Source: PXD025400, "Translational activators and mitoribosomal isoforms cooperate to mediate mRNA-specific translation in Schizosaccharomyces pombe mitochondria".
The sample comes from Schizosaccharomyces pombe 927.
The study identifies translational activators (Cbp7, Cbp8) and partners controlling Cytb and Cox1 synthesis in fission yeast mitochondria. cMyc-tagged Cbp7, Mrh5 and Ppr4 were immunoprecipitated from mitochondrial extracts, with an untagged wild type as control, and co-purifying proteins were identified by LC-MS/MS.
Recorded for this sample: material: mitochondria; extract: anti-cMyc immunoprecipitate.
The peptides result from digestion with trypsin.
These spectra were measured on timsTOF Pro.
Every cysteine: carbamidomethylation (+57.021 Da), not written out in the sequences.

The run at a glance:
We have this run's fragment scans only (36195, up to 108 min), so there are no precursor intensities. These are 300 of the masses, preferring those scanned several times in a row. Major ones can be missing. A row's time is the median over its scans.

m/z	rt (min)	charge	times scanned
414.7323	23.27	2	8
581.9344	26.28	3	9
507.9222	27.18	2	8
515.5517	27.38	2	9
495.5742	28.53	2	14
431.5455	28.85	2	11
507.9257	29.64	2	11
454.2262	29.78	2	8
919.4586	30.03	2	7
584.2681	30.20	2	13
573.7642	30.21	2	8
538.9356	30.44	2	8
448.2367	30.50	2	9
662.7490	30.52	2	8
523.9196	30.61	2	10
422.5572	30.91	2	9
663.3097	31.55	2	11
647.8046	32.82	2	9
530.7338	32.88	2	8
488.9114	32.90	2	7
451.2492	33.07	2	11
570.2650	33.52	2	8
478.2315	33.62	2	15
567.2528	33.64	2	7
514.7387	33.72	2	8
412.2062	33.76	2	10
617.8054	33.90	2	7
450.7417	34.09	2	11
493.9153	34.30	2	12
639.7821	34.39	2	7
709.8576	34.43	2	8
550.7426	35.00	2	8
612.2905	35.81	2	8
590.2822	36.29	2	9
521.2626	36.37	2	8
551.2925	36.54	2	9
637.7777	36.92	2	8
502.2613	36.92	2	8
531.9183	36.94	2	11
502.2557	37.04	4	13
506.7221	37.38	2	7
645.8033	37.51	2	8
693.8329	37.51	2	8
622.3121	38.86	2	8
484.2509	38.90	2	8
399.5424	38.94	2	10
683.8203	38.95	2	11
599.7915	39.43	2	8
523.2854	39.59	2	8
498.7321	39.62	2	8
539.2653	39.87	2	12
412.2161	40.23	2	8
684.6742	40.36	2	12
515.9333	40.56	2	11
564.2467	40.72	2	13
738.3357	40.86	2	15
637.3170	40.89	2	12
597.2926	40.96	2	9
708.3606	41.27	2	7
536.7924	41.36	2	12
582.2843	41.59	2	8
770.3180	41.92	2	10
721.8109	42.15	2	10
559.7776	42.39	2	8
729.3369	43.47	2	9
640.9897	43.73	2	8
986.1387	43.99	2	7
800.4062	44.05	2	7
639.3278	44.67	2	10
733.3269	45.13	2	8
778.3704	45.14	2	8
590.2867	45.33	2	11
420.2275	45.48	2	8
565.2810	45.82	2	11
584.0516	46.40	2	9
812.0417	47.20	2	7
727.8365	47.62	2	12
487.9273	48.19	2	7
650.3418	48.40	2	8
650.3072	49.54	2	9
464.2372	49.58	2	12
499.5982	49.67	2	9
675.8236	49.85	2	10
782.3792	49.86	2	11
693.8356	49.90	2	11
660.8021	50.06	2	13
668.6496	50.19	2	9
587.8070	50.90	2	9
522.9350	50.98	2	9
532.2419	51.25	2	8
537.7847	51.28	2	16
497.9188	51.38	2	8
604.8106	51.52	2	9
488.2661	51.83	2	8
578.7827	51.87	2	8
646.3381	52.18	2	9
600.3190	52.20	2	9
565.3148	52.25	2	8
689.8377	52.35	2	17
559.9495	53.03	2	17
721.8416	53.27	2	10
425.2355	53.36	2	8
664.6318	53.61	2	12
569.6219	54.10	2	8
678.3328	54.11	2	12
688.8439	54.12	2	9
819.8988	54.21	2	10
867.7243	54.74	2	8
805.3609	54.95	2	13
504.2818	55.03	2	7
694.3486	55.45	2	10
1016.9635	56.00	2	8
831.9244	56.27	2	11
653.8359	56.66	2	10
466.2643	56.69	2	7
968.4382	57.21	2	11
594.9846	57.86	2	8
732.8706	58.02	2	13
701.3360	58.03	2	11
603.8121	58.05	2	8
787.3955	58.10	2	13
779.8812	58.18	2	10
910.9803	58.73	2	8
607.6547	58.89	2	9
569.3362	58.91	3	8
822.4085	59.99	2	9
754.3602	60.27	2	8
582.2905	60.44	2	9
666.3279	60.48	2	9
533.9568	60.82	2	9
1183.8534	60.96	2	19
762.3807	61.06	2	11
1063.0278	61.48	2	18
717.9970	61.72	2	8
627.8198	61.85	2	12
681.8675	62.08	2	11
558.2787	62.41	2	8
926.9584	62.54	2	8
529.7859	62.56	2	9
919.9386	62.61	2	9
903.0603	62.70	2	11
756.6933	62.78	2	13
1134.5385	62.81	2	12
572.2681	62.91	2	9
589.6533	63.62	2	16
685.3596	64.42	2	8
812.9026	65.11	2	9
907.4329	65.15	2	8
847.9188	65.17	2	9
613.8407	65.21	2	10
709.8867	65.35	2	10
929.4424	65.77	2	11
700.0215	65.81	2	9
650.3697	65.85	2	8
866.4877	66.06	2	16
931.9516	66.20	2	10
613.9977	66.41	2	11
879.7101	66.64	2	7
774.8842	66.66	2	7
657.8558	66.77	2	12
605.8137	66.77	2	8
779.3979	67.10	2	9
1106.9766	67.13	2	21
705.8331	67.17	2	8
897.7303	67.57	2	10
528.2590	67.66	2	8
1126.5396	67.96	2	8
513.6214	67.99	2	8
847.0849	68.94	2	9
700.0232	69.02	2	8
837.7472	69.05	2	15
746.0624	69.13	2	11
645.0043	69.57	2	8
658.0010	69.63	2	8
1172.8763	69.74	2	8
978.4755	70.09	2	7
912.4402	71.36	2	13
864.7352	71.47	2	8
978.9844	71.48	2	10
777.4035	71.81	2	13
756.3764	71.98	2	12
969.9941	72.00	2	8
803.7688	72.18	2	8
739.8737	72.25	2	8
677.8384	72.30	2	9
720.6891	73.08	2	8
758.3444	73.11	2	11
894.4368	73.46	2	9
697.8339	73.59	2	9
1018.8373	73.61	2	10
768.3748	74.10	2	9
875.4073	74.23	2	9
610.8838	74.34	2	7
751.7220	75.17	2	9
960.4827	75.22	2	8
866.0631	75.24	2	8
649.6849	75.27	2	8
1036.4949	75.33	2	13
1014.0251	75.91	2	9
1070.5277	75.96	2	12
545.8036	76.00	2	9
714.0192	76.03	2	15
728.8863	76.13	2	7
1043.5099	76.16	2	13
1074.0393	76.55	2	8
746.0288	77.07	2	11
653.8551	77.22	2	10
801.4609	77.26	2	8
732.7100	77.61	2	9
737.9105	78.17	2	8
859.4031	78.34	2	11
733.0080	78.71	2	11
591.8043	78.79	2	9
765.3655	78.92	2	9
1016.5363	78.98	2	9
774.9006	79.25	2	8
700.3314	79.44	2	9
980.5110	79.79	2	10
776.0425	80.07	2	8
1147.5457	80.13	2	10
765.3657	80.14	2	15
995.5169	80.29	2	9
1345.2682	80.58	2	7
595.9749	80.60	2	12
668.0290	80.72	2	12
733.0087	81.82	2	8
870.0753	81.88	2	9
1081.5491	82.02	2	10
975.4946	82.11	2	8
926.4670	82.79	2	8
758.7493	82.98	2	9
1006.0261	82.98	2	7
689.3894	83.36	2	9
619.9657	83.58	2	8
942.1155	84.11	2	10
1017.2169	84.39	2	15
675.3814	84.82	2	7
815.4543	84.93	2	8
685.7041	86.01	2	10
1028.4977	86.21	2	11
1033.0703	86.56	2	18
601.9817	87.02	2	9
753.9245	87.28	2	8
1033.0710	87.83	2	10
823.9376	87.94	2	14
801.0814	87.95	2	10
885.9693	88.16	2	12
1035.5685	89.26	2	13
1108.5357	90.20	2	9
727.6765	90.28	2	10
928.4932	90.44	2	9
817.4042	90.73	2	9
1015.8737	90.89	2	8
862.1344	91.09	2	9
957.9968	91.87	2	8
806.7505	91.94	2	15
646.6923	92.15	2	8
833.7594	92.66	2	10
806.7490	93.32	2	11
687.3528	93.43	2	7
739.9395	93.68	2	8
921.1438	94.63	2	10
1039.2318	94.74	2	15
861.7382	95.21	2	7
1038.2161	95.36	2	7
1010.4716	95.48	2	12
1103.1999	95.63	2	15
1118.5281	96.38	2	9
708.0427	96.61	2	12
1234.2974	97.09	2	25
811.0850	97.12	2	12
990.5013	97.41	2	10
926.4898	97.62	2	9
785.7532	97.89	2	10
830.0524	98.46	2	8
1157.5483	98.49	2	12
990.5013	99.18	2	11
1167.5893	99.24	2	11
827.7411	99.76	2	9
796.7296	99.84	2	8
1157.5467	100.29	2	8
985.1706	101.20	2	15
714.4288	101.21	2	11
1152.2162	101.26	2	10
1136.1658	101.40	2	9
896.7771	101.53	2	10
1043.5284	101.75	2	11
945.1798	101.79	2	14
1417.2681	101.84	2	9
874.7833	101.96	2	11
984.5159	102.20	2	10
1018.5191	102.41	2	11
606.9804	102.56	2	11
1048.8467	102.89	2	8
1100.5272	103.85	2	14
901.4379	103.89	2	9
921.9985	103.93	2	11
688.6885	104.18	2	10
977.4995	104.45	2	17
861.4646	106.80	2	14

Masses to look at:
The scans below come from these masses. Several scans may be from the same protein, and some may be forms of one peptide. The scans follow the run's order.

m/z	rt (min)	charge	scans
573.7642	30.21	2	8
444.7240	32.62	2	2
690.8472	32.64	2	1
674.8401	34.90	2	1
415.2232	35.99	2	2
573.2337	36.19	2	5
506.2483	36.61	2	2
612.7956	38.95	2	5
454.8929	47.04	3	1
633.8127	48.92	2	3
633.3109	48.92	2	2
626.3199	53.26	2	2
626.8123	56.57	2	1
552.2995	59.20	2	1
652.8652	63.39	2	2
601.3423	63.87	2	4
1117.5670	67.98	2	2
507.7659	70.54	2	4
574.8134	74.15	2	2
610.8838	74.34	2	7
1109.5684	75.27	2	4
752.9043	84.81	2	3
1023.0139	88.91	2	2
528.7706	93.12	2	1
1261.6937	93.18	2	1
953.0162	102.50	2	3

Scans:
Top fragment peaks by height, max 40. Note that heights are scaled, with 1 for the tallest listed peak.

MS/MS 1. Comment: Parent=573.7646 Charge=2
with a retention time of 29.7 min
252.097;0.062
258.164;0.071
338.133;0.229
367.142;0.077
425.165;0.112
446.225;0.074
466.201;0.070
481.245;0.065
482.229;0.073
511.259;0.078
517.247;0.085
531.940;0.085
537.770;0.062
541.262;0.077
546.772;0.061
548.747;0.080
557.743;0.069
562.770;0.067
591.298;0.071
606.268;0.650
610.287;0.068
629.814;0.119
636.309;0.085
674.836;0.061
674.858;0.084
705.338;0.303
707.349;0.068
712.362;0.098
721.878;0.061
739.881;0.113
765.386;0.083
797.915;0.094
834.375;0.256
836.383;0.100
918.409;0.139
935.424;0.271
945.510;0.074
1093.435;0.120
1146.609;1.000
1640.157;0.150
Potential peptides:
1) NPTEVCSPSR | 0.90
Assigned peaks: y5+ = 606.27 | y6+ = 705.34 | y8+ = 935.42 | y7+ = 834.38 | y8-NH3+ = 918.41 | b4-NH3+ = 425.17 | b5+ = 541.26

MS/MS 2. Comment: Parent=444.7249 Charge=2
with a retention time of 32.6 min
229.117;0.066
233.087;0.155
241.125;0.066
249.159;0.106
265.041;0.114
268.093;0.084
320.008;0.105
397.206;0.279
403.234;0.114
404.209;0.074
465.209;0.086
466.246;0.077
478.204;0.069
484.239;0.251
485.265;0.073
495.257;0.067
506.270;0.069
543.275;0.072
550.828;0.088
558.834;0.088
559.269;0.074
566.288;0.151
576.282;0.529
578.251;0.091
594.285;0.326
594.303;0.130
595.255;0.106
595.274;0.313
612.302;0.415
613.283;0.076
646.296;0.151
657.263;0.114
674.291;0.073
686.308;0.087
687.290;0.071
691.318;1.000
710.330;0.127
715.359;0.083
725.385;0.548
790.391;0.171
Potential peptides:
1) YLQSSYK | 0.90
Assigned peaks: y6+ = 725.39 | y5+ = 612.30 | y5-H2O+ = 594.29 | y5-NH3+ = 595.27 | y3+ = 397.21 | y4+ = 484.24 | a2+ = 249.16

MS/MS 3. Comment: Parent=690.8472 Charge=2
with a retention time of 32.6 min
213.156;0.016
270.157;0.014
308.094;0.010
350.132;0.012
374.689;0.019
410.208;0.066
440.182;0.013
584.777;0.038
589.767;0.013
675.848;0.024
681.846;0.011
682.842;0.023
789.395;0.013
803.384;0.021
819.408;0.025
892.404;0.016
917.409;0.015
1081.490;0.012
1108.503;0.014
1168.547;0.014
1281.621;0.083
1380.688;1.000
Potential peptides:
1) VLAYDASNESRR | 0.90
Assigned peaks: precursor+ = 1380.69 | y11+ = 1281.62 | y7++ = 410.21 | y10++ = 584.78 | y7+ = 819.41 | y6++ = 374.69 | y8-NH3+ = 917.41 | y10+ = 1168.55 | precursor-H2O++ = 681.85

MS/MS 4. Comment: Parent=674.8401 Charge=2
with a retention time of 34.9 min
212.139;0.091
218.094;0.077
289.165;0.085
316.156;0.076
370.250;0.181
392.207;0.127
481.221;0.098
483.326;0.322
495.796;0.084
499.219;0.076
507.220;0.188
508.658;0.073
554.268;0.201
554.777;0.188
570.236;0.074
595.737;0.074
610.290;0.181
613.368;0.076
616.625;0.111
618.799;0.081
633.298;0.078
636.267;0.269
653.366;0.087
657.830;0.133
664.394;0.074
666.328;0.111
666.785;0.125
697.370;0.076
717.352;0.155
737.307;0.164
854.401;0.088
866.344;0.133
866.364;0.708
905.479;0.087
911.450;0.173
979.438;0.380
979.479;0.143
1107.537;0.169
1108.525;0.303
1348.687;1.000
Potential peptides:
1) LQKLETEDMNK | 0.99
Assigned peaks: y7+ = 866.36 | y8+ = 979.44 | b4+ = 483.33 | y5+ = 636.27 | y9++ = 554.27 | y4+ = 507.22 | b3+ = 370.25 | y9+ = 1107.54 | y6+ = 737.31 | precursor-NH3++ = 666.33 | y8-H2O++ = 481.22

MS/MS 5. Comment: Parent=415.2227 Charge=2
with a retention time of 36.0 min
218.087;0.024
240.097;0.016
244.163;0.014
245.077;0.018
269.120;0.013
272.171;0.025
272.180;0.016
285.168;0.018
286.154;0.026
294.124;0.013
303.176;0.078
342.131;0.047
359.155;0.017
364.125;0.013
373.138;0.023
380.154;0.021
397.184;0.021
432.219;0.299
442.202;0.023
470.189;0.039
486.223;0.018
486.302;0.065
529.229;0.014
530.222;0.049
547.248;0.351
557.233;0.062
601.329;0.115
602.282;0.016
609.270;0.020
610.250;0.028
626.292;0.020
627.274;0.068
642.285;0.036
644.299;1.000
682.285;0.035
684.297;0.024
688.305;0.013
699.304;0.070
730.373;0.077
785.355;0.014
Potential peptides:
1) VEDTIPR | 0.80
Assigned peaks: y5+ = 601.33 | y6+ = 730.37 | y4+ = 486.30 | y2+ = 272.17

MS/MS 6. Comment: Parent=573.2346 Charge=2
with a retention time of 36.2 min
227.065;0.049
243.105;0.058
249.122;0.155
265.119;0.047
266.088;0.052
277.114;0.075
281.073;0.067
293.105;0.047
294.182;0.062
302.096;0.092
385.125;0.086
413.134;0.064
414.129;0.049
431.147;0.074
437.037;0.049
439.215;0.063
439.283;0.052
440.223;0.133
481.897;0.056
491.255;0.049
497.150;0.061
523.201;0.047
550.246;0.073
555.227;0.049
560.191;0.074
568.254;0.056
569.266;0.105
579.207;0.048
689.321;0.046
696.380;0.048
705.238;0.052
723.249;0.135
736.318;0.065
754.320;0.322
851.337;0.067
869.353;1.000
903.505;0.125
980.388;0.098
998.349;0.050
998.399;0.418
Potential peptides:
1) FEDGEEYEK | 0.99
Assigned peaks: y7+ = 869.35 | y8+ = 998.40 | y6+ = 754.32 | a2+ = 249.12 | y8-H2O+ = 980.39 | internal EDG = 302.10 | b2+ = 277.11 | b5-H2O+ = 560.19 | b4-H2O+ = 431.15 | y4-H2O+ = 550.25 | y7-H2O+ = 851.34 | y6-H2O+ = 736.32 | y3+ = 439.22 | y4+ = 568.25

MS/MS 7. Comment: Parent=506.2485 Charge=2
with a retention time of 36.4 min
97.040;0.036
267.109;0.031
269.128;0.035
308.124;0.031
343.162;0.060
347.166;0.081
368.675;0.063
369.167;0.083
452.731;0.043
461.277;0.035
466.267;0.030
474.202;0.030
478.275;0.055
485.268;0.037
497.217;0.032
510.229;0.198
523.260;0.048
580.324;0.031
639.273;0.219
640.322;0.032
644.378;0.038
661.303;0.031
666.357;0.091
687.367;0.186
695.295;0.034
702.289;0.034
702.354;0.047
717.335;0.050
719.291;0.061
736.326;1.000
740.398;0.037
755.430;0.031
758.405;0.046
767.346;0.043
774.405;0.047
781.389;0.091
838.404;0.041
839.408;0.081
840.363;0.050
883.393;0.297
Potential peptides:
1) KFPEYDGR | 0.99
Assigned peaks: y6+ = 736.33 | y7+ = 883.39 | y5+ = 639.27 | y4+ = 510.23 | y3+ = 347.17

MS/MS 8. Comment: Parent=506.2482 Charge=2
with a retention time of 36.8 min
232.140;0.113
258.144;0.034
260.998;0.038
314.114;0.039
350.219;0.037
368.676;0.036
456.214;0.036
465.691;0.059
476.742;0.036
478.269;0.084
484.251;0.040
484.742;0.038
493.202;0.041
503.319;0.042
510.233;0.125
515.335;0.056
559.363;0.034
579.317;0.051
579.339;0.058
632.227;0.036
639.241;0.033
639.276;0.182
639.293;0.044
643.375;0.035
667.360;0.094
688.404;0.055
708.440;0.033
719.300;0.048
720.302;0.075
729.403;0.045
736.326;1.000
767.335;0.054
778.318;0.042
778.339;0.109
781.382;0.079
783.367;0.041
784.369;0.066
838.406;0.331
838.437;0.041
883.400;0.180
Same precursor as scan 7 and at about the same time. Recurring here: that scan's y4+, y5+, y6+ and y7+.
Potential peptides:
1) KFPEYDGR | 0.99
Assigned peaks: y6+ = 736.33 | y5+ = 639.28 | y7+ = 883.40 | y4+ = 510.23 | y2+ = 232.14 | y6-NH3+ = 719.30 | y4-NH3+ = 493.20 | b4-H2O+ = 484.25

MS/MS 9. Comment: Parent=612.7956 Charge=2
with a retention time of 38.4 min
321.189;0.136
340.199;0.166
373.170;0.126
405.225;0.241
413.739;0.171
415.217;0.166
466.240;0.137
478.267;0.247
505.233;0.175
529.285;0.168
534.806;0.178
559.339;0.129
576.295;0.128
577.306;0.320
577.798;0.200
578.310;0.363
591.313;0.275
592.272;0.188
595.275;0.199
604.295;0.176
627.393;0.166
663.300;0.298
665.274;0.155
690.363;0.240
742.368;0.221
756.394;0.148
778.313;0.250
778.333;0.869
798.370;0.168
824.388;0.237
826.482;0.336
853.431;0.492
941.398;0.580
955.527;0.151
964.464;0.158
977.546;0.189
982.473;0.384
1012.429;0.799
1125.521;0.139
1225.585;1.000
Relative to scan 3, the neutral mass is about 156.10 Da lighter. Shifted by that mass: that scan's y7+ to 663.30 (y6+ here), y10+ to 1012.43 (y9+ here), y11+ to 1125.52 (y10+ here).
Potential peptides:
1) VLAYDASNESR | 0.99
Assigned peaks: y7+ = 778.33 | y9+ = 1012.43 | y8+ = 941.40 | y6+ = 663.30 | y5+ = 592.27 | precursor-NH3++ = 604.30 | y4+ = 505.23 | y10+ = 1125.52
Likely also present: DKEYETLAEK (2+), giving b3+ = 373.17 | b5+ = 665.27 | y6+ = 690.36 | y7+ = 853.43 | y8+ = 982.47

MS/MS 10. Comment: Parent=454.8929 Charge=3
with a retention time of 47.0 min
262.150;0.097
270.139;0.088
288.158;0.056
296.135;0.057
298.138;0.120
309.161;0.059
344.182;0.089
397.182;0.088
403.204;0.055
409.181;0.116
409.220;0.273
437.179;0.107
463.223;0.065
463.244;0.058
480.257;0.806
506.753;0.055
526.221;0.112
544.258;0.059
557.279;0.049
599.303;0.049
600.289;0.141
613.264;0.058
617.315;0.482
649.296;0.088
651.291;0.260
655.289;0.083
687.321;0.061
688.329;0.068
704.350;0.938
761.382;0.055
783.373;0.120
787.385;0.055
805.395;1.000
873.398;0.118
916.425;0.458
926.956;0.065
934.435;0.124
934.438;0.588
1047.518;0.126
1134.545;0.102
Potential peptides:
1) LDSLETSHAFSR | 0.99
Assigned peaks: y7+ = 805.40 | y6+ = 704.35 | y4+ = 480.26 | y8+ = 934.44 | y5+ = 617.32 | y8-H2O+ = 916.43 | y3+ = 409.22 | y5-NH3+ = 600.29 | y9+ = 1047.52 | b3-H2O+ = 298.14 | y10+ = 1134.55 | y2+ = 262.15 | internal LET = 344.18 | internal TSHA = 397.18 | y6-NH3+ = 687.32 | y5++ = 309.16 | internal SHA = 296.14 | a3+ = 288.16 | y7-H2O+ = 787.39 | y7++ = 403.20 | y5-H2O+ = 599.30

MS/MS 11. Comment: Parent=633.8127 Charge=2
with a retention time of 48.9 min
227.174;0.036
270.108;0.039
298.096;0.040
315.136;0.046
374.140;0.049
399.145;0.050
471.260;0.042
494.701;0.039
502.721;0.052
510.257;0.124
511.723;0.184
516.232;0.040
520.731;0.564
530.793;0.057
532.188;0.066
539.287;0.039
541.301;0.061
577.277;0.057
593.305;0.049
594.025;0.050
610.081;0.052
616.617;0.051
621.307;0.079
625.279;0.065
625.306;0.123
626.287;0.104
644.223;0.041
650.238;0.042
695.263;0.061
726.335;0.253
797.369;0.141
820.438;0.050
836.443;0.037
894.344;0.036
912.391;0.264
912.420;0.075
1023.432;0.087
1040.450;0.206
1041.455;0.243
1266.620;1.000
Potential peptides:
1) LLQDATDEYAK | 0.99
Assigned peaks: precursor+ = 1266.62 | y9++ = 520.73 | y8+ = 912.39 | y6+ = 726.34 | y9+ iso1 = 1041.46 | y9+ = 1040.45 | y9-H2O++ = 511.72 | y7+ = 797.37 | y4+ = 510.26 | precursor-NH3++ = 625.31 | y9-NH3+ = 1023.43 | y5+ = 625.28 | b5+ = 541.30 | y10++ = 577.28 | b2+ = 227.17

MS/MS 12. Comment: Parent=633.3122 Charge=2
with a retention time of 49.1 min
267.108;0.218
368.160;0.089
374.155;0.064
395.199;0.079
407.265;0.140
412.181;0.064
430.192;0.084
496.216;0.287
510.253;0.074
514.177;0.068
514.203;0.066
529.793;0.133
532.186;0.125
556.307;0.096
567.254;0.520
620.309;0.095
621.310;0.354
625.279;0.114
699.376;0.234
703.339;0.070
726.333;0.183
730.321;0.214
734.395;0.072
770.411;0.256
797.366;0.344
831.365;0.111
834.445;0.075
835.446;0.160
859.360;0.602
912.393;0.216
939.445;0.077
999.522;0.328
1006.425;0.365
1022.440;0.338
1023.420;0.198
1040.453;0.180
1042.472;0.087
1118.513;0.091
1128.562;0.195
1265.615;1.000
Potential peptides:
1) HETQAYEFLK | 0.99
Assigned peaks: precursor+ = 1265.62 | b7+ = 859.36 | b5+ = 567.25 | b8+ = 1006.43 | y8+ = 999.52 | b4+ = 496.22 | y6+ = 770.41 | y5+ = 699.38 | b2+ = 267.11 | b6+ = 730.32 | y9+ = 1128.56 | y3+ = 407.27 | a7+ = 831.37 | b3+ = 368.16 | internal ETQA = 430.19
Likely also present: LLQDATDEYAK (2+), giving y6+ = 726.33 | y7+ = 797.37 | y8+ = 912.39 | y9+ = 1040.45

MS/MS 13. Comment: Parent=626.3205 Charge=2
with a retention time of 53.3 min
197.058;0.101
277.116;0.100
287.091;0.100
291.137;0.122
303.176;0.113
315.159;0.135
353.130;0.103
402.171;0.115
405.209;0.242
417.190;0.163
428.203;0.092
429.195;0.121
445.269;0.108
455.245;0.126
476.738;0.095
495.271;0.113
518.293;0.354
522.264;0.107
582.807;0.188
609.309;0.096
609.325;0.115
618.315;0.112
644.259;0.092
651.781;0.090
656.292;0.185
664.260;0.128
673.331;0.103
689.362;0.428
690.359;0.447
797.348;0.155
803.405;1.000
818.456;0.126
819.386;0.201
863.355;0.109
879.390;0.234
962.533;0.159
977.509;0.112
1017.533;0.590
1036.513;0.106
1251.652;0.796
Potential peptides:
1) SFTINGNIGNSK | 0.99
Assigned peaks: y8+ = 803.41 | y10+ = 1017.53 | y7+ = 689.36 | y5+ = 518.29 | y4+ = 405.21 | y11++ = 582.81

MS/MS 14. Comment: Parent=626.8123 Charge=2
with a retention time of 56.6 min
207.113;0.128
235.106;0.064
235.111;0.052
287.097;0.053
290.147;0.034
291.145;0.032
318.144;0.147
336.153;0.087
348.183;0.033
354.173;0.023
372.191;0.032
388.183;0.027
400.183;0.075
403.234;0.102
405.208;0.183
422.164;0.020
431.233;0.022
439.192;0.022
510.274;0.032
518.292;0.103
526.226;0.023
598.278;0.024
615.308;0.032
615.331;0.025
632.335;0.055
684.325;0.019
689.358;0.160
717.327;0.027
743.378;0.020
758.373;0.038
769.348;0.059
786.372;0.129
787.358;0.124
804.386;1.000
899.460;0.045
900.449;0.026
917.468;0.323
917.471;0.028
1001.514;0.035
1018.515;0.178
Compared with scan 13, this peptide measures about 0.98 Da heavier. Recurring here: that scan's y4+, y5+ and y7+. Moved by the same mass: scan 13's y8+ to 804.39, y10+ to 1018.52.
Potential peptides:
1) SFTIN(+0.98)GNIGNSK | 0.99
Assigned peaks: y8+ = 804.39 | y9+ = 917.47 | y4+ = 405.21 | y10+ = 1018.52 | y7+ = 689.36 | b3-H2O+ = 318.14 | y8-H2O+ = 786.37 | a2+ = 207.11 | y8-NH3+ = 787.36 | y5+ = 518.29 | b3+ = 336.15 | internal IN(+0.98)GN = 400.18 | b2+ = 235.11 | y6+ = 632.34 | internal N(+0.98)GN = 287.10 | y9-H2O+ = 899.46 | y3+ = 348.18 | y6-NH3+ = 615.31 | b7-H2O+ = 717.33 | y4-NH3+ = 388.18 | y9-NH3+ = 900.45 | b4-H2O+ = 431.23

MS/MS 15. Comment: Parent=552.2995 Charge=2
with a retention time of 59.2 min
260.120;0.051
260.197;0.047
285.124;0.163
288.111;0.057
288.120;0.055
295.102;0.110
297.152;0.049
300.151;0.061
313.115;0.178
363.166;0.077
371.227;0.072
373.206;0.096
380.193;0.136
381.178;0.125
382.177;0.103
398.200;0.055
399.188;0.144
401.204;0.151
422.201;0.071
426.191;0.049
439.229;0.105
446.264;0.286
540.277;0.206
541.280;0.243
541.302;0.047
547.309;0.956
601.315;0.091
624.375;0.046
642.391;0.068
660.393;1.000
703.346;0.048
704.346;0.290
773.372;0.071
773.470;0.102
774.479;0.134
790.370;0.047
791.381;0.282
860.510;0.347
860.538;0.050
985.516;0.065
Potential peptides:
1) ENSLLTGELK | 0.99
Assigned peaks: y6+ = 660.39 | y5+ = 547.31 | y8+ = 860.51 | y4+ = 446.26 | b3-H2O+ = 313.12 | internal LTGE = 401.20 | y7+ = 773.47 | y3-H2O+ = 371.23 | internal TGE = 288.12 | y2+ = 260.20

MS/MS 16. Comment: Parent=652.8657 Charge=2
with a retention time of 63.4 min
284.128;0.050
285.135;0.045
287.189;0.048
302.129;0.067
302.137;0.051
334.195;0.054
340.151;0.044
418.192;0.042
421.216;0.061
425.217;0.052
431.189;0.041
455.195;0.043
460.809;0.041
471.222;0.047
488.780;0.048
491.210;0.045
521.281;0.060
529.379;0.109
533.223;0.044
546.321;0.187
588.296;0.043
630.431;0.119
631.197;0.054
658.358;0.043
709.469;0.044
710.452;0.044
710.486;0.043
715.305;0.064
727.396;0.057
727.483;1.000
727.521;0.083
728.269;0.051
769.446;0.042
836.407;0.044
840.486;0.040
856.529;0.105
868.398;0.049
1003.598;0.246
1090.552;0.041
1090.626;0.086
Potential peptides:
1) DVSFEPTLIKR | 0.99
Assigned peaks: y6+ = 727.48 | y8+ = 1003.60 | y5+ = 630.43 | y4+ = 529.38 | y7+ = 856.53 | y9+ = 1090.63 | b3+ = 302.14 | b3-H2O+ = 284.13 | y6-H2O+ = 709.47 | y6-NH3+ = 710.45 | b4-H2O+ = 431.19

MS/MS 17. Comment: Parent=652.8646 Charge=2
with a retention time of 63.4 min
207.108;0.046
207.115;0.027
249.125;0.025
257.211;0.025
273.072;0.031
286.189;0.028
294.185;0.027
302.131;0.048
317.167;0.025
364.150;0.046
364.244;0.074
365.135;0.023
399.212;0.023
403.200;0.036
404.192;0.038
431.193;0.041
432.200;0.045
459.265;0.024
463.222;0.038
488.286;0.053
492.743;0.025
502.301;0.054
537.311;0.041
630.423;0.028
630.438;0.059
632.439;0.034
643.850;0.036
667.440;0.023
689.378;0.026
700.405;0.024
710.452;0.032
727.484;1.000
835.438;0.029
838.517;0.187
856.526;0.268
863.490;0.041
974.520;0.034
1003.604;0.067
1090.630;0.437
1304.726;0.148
The same precursor as scan 16 and at about the same time. Recurring here: that scan's b3+, y5+, y6+, y7+, y8+ and y9+.
Potential peptides:
1) DVSFEPTLIKR | 0.99
Assigned peaks: y6+ = 727.48 | y9+ = 1090.63 | y7+ = 856.53 | y7-H2O+ = 838.52 | precursor+ = 1304.73 | y6++ = 364.24 | y8+ = 1003.60 | y8++ = 502.30 | b3+ = 302.13 | internal SFE = 364.15 | b4-H2O+ = 431.19 | y9-NH3++ = 537.31 | internal VSFE = 463.22 | precursor-H2O++ = 643.85 | y6-NH3+ = 710.45 | y5+ = 630.42 | y2-NH3+ = 286.19

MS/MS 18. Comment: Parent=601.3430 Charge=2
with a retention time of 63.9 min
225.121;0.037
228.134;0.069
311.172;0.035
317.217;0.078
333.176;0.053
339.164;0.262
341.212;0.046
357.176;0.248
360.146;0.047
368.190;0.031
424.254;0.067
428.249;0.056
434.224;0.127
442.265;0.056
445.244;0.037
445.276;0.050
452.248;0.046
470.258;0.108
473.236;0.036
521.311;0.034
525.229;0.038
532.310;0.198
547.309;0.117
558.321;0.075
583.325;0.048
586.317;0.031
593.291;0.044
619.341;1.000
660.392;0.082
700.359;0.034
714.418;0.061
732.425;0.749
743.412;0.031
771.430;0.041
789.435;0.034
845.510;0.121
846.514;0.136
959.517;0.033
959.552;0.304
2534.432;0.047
Potential peptides:
1) EINLISSQGLK | 0.99
Assigned peaks: y6+ = 619.34 | y7+ = 732.43 | y9+ = 959.55 | b3-H2O+ = 339.16 | b3+ = 357.18 | y5+ = 532.31 | y8+ = 845.51 | b4+ = 470.26 | y3+ = 317.22 | internal IN = 228.13 | y7-H2O+ = 714.42 | y4-NH3+ = 428.25 | a4+ = 442.27 | y4+ = 445.28 | b4-H2O+ = 452.25 | b2-H2O+ = 225.12

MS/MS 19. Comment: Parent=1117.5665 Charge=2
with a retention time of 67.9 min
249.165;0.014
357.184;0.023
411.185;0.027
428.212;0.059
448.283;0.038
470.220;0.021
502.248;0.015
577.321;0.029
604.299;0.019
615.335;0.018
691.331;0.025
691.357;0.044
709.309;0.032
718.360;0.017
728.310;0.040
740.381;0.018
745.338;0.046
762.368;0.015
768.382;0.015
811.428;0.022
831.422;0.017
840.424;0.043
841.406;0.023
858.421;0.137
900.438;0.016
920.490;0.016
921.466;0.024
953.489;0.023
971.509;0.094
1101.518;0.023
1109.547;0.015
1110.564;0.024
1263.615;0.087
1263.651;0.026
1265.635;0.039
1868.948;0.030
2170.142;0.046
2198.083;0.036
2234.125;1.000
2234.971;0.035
Potential peptides:
1) LNEASTELIM(+15.99)PVTQNEVTTK | 0.90
Assigned peaks: precursor+ = 2234.13 | b8+ = 858.42 | b9+ = 971.51 | y11+ = 1263.62 | b4+ = 428.21 | b7+ = 745.34 | y6+ = 691.36 | b8-H2O+ = 840.42 | b7-NH3+ = 728.31 | y4+ = 448.28 | y5+ = 577.32 | b4-NH3+ = 411.19 | b8-NH3+ = 841.41 | b3+ = 357.18 | b9-H2O+ = 953.49 | b10-NH3+ = 1101.52

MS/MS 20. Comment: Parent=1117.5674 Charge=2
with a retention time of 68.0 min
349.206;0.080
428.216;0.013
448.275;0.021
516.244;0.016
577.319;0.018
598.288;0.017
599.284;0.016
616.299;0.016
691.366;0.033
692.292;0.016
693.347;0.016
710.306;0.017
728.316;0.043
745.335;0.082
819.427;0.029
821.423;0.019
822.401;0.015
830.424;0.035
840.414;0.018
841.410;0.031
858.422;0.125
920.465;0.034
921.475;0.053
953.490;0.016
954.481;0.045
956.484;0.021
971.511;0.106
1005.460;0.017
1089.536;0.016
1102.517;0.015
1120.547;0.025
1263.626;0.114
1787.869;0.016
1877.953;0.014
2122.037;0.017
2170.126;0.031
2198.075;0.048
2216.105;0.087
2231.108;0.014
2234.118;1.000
Same precursor as scan 19 and at about the same time. Recurring here: that scan's b4+, b7+, b8+, b9+, y4+, y5+, y6+ and y11+.
Potential peptides:
1) LNEASTELIM(+15.99)PVTQNEVTTK | 0.99
Assigned peaks: precursor+ = 2234.12 | b8+ = 858.42 | y11+ = 1263.63 | b9+ = 971.51 | b7+ = 745.34 | y3+ = 349.21 | b9-NH3+ = 954.48 | b7-NH3+ = 728.32 | a8+ = 830.42 | y8+ = 920.47 | y6+ = 691.37 | b8-NH3+ = 841.41 | y7+ = 819.43 | y4+ = 448.28 | b8-H2O+ = 840.41 | y5+ = 577.32 | b6-H2O+ = 598.29 | b9-H2O+ = 953.49 | b6+ = 616.30 | y17+ = 1877.95 | b4+ = 428.22

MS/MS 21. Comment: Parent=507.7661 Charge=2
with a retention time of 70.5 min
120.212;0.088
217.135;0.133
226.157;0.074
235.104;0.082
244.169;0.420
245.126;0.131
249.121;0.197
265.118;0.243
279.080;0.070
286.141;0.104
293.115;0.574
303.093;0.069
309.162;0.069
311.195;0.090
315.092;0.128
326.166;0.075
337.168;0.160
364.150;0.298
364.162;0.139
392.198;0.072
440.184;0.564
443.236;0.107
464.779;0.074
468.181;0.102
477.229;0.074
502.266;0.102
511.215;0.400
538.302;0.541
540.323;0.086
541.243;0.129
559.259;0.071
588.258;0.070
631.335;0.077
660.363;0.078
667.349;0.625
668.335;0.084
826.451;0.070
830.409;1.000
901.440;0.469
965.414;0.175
Potential peptides:
1) LAYEFFPK | 0.99
Assigned peaks: y6+ = 830.41 | y5+ = 667.35 | internal YEF = 440.18 | y4+ = 538.30 | y7+ = 901.44 | y2+ = 244.17 | internal AYEF = 511.22 | internal AYE = 364.15 | y2-H2O+ = 226.16 | b4+ = 477.23 | internal FFP = 392.20

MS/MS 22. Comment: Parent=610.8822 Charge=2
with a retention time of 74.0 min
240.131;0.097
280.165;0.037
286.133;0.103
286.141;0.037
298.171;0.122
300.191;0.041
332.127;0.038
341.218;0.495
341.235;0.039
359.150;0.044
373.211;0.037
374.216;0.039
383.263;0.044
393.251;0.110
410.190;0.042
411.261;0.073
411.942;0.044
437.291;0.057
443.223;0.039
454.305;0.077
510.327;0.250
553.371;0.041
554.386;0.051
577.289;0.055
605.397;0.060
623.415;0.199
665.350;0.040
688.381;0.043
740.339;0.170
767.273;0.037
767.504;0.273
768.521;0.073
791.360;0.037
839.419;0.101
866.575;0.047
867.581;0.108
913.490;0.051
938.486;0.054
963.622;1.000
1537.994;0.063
Potential peptides:
1) GTVPVTLVLPPK | 0.99
Assigned peaks: y9+ = 963.62 | y3+ = 341.22 | y7+ = 767.50 | internal PVTLV = 510.33 | internal PVTLVL = 623.42 | b3-H2O+ = 240.13 | y4+ = 454.31 | internal PVTL = 411.26 | y8+ = 866.58 | y5+ = 553.37

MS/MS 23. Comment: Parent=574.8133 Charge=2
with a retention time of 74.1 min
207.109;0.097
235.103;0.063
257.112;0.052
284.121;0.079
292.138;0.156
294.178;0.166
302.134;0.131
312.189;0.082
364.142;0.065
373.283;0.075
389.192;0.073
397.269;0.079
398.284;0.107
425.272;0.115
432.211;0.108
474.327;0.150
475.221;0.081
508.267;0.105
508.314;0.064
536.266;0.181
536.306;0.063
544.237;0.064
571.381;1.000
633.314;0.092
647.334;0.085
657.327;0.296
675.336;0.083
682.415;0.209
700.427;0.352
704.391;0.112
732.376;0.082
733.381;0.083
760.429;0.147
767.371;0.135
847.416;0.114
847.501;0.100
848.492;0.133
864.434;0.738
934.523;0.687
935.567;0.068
Against scan 17, this peptide measures about 156.10 Da lighter. Shared peaks include scan 17's b3+. Moved by the same mass: scan 17's y5+ to 474.33 (y4+ here), y6+ to 571.38 (y5+ here), y7+ to 700.43 (y6+ here), y8+ to 847.50 (y7+ here), y9+ to 934.52 (y8+ here).
Potential peptides:
1) DVSFEPTLIK | 0.99
Assigned peaks: y5+ = 571.38 | y8+ = 934.52 | y6+ = 700.43 | y6-H2O+ = 682.42 | y4+ = 474.33 | b3+ = 302.13 | internal PTLI = 425.27 | y7+ = 847.50 | internal PTL = 312.19 | internal FEPT = 475.22 | b3-H2O+ = 284.12 | y3+ = 373.28

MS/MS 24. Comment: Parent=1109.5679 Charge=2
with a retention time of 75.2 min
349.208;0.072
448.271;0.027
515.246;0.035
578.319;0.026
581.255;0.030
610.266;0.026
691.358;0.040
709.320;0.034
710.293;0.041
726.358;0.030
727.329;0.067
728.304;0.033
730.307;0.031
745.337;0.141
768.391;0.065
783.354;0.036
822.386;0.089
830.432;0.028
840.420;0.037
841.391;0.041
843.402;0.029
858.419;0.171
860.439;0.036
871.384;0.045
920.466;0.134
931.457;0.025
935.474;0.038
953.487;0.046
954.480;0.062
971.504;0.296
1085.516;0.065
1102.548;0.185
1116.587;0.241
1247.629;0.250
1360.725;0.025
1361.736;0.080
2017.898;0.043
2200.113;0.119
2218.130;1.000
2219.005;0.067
Compared with scan 19, this peptide measures about 16.00 Da lighter. Recurring here: scan 19's b7+, b8+, b9+, y4+ and y6+. Shifted by that mass: scan 19's y11+ to 1247.63.
Potential peptides:
1) LNEASTELIMPVTQNEVTTK | 0.90
Assigned peaks: precursor+ = 2218.13 | b9+ = 971.50 | y11+ = 1247.63 | y10+ = 1116.59 | b10+ = 1102.55 | b8+ = 858.42 | b7+ = 745.34 | y8+ = 920.47 | y3+ = 349.21 | b7-H2O+ = 727.33 | b10-NH3+ = 1085.52 | b9-NH3+ = 954.48 | b9-H2O+ = 953.49 | b8-NH3+ = 841.39 | y6+ = 691.36 | b5+ = 515.25 | b7-NH3+ = 728.30 | y4+ = 448.27 | y12+ = 1360.73

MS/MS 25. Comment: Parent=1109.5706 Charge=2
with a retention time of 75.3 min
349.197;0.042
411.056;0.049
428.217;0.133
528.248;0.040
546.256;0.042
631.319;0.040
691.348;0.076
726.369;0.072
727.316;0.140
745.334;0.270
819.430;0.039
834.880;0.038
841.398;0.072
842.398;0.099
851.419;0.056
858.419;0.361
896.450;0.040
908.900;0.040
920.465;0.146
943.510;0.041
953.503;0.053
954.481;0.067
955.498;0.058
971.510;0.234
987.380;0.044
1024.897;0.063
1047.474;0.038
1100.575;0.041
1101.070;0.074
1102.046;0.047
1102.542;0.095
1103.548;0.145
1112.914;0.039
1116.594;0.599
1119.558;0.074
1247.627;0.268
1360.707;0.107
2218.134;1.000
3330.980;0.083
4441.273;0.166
The same precursor as scan 24 and at about the same time. Shared peaks include that scan's b8+, b9+, b10+, y6+, y8+, y10+, y11+ and y12+.
Potential peptides:
1) LNEASTELIMPVTQNEVTTK | 0.90
Assigned peaks: precursor+ = 2218.13 | y10+ = 1116.59 | b8+ = 858.42 | b7+ = 745.33 | y11+ = 1247.63 | b9+ = 971.51 | y8+ = 920.47 | b7-H2O+ = 727.32 | b4+ = 428.22 | y12+ = 1360.71 | b10+ = 1102.54 | y6+ = 691.35 | precursor-NH3++ = 1101.07 | b8-NH3+ = 841.40 | b9-NH3+ = 954.48 | b9-H2O+ = 953.50 | a9+ = 943.51 | precursor-H2O++ = 1100.58 | y7+ = 819.43

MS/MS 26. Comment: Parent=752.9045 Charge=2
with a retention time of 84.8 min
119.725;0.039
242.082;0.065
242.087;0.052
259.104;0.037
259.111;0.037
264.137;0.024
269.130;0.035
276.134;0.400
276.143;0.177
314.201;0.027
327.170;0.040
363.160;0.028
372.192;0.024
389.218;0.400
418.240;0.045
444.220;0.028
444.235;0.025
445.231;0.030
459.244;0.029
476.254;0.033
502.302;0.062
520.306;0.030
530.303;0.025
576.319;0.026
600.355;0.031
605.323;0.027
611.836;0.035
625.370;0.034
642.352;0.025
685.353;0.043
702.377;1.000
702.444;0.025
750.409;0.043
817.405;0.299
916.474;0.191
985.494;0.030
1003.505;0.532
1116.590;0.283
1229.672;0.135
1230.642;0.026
Potential peptides:
1) FQLLSVDPSTLER | 0.99
Assigned peaks: y6+ = 702.38 | y9+ = 1003.51 | b2+ = 276.13 | b3+ = 389.22 | y7+ = 817.41 | y10+ = 1116.59 | y8+ = 916.47 | y11+ = 1229.67 | b4+ = 502.30 | y6-NH3+ = 685.35 | b2-NH3+ = 259.11 | y9-H2O+ = 985.49 | y5+ = 605.32 | b3-NH3+ = 372.19

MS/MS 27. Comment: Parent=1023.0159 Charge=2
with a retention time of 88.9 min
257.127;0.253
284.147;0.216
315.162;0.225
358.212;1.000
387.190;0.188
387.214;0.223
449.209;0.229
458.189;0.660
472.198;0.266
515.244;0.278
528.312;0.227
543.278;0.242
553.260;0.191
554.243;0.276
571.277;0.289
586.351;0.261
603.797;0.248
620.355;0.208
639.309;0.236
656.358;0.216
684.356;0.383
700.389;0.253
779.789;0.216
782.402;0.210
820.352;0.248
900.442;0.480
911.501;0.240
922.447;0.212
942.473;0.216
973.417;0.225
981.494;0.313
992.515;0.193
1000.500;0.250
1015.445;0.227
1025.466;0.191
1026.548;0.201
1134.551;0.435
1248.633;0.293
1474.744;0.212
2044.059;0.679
Potential peptides:
1) NEVDIINISFGEDAGIPNK | 0.90
Assigned peaks: y3+ = 358.21 | b4+ = 458.19 | y9+ = 900.44 | y11+ = 1134.55 | b6+ = 684.36 | b9-NH3+ = 981.49 | b5+ = 571.28 | y10-H2O++ = 515.24 | b5-NH3+ = 554.24 | a5+ = 543.28 | b8+ = 911.50 | y5+ = 528.31 | a3+ = 315.16 | a6+ = 656.36 | y14+ = 1474.74 | b5-H2O+ = 553.26

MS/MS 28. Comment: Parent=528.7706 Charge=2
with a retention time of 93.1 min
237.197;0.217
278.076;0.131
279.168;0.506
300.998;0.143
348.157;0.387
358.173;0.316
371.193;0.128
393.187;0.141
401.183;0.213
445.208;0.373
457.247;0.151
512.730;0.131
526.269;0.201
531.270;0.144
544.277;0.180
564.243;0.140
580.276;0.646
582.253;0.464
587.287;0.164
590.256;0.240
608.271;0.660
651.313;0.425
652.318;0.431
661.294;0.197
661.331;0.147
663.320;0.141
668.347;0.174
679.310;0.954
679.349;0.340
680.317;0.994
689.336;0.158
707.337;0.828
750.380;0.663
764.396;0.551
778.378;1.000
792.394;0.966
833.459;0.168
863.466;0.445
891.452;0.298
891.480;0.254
Potential peptides:
1) VPPYSYALF | 0.99
Assigned peaks: b7+ = 778.38 | internal PPYSYA = 679.31 | b6+ = 707.34 | a7+ = 750.38 | internal PPYSY = 608.27 | y2+ = 279.17 | internal PYSYA = 582.25 | a8+ = 863.47 | internal PYS = 348.16 | internal PPYS = 445.21 | internal PPY = 358.17 | b8+ = 891.45 | b5-H2O+ = 526.27 | b5+ = 544.28 | b6-H2O+ = 689.34 | b4+ = 457.25

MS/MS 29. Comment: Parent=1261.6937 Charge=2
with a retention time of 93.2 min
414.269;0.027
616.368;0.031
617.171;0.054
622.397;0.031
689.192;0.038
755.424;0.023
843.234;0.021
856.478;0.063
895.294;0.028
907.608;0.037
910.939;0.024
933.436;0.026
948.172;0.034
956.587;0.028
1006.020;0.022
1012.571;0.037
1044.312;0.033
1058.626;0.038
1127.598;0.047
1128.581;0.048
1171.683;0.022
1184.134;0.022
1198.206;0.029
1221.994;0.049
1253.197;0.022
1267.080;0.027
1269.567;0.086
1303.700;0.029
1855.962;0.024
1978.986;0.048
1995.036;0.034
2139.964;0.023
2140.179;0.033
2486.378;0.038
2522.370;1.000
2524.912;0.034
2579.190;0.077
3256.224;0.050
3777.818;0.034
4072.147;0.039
Potential peptides:
1) GVTVGILDTGVDPGAPGLSVTTTGLPK | 0.60
Assigned peaks: precursor+ = 2522.37 | b9+ = 856.48 | b12+ = 1127.60 | b11+ = 1012.57 | b7-H2O+ = 622.40 | y6+ = 616.37 | y4+ = 414.27 | b8+ = 755.42

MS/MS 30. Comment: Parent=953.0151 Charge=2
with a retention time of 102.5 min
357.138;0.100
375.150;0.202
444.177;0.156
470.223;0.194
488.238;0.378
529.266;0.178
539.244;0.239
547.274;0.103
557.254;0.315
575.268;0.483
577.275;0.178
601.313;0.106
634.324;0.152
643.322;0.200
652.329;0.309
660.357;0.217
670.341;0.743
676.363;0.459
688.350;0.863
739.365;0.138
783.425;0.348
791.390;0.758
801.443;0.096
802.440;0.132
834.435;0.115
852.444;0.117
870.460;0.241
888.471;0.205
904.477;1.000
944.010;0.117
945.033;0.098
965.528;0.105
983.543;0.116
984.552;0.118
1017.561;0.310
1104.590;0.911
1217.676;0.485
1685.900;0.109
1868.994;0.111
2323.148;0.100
Potential peptides:
1) LSTADSILSLIDTEALSR | 0.99
Assigned peaks: y8+ = 904.48 | y10+ = 1104.59 | b7+ = 688.35 | y7+ = 791.39 | b7-H2O+ = 670.34 | y11+ = 1217.68 | b6+ = 575.27 | y6+ = 676.36 | b5+ = 488.24 | b8-H2O+ = 783.43 | b6-H2O+ = 557.25 | y9+ = 1017.56 | b9-H2O+ = 870.46 | a7+ = 660.36 | b9+ = 888.47 | internal STAD = 375.15 | b5-H2O+ = 470.22 | y15++ = 802.44 | b10-H2O+ iso1 = 984.55 | precursor-H2O++ = 944.01 | b10-H2O+ = 983.54 | a6+ = 547.27 | b8+ = 801.44

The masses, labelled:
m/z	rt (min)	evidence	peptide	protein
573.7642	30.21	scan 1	NPTEVCSPSR	tpp2
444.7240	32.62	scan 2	YLQSSYK	tpp2
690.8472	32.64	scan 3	VLAYDASNESRR	tpp2
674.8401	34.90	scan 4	LQKLETEDMNK	tpp2
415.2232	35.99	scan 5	VEDTIPR (uncertain)	tpp2, if the peptide is right
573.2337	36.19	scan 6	FEDGEEYEK	tpp2
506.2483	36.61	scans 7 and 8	KFPEYDGR	tpp2
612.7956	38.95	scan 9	VLAYDASNESR	tpp2
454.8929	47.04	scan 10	LDSLETSHAFSR	tpp2
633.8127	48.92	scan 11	LLQDATDEYAK	tpp2
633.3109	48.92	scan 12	HETQAYEFLK	tpp2
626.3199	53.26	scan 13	SFTINGNIGNSK	tpp2
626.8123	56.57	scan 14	SFTIN(+0.98)GNIGNSK	tpp2
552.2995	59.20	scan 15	ENSLLTGELK	tpp2
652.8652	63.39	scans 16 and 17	DVSFEPTLIKR	tpp2
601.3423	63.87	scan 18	EINLISSQGLK	tpp2
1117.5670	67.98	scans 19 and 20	LNEASTELIM(+15.99)PVTQNEVTTK	tpp2
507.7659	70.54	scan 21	LAYEFFPK	tpp2
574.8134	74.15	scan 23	DVSFEPTLIK	tpp2
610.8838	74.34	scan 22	GTVPVTLVLPPK	tpp2
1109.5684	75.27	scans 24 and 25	LNEASTELIMPVTQNEVTTK	tpp2
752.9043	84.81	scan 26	FQLLSVDPSTLER	tpp2
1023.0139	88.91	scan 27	NEVDIINISFGEDAGIPNK	tpp2
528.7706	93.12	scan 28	VPPYSYALF	tpp2
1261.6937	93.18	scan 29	GVTVGILDTGVDPGAPGLSVTTTGLPK (uncertain)	tpp2, if the peptide is right
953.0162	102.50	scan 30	LSTADSILSLIDTEALSR	tpp2

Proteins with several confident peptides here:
- Scans 1, 2, 3, 4, 6, 7, 8, 9, 10, 11, 12, 13, 14, 15, 16, 17, 18, 19, 20, 21, 22, 23, 24, 25, 26, 27, 28 and 30: 22 peptides of Tripeptidyl-peptidase 2 homolog (tpp2, Q9UT05). These scans cover residues 20-37, 121-128, 134-144, 149-159, 307-318, 326-344, 526-537, 544-553, 562-570, 619-630, 654-664, 705-724, 766-776, 891-903, 966-975, 982-993, 1031-1037, 1057-1074 and 1210-1218 of its 1218 residues. Scans 5 and 29 may belong here too.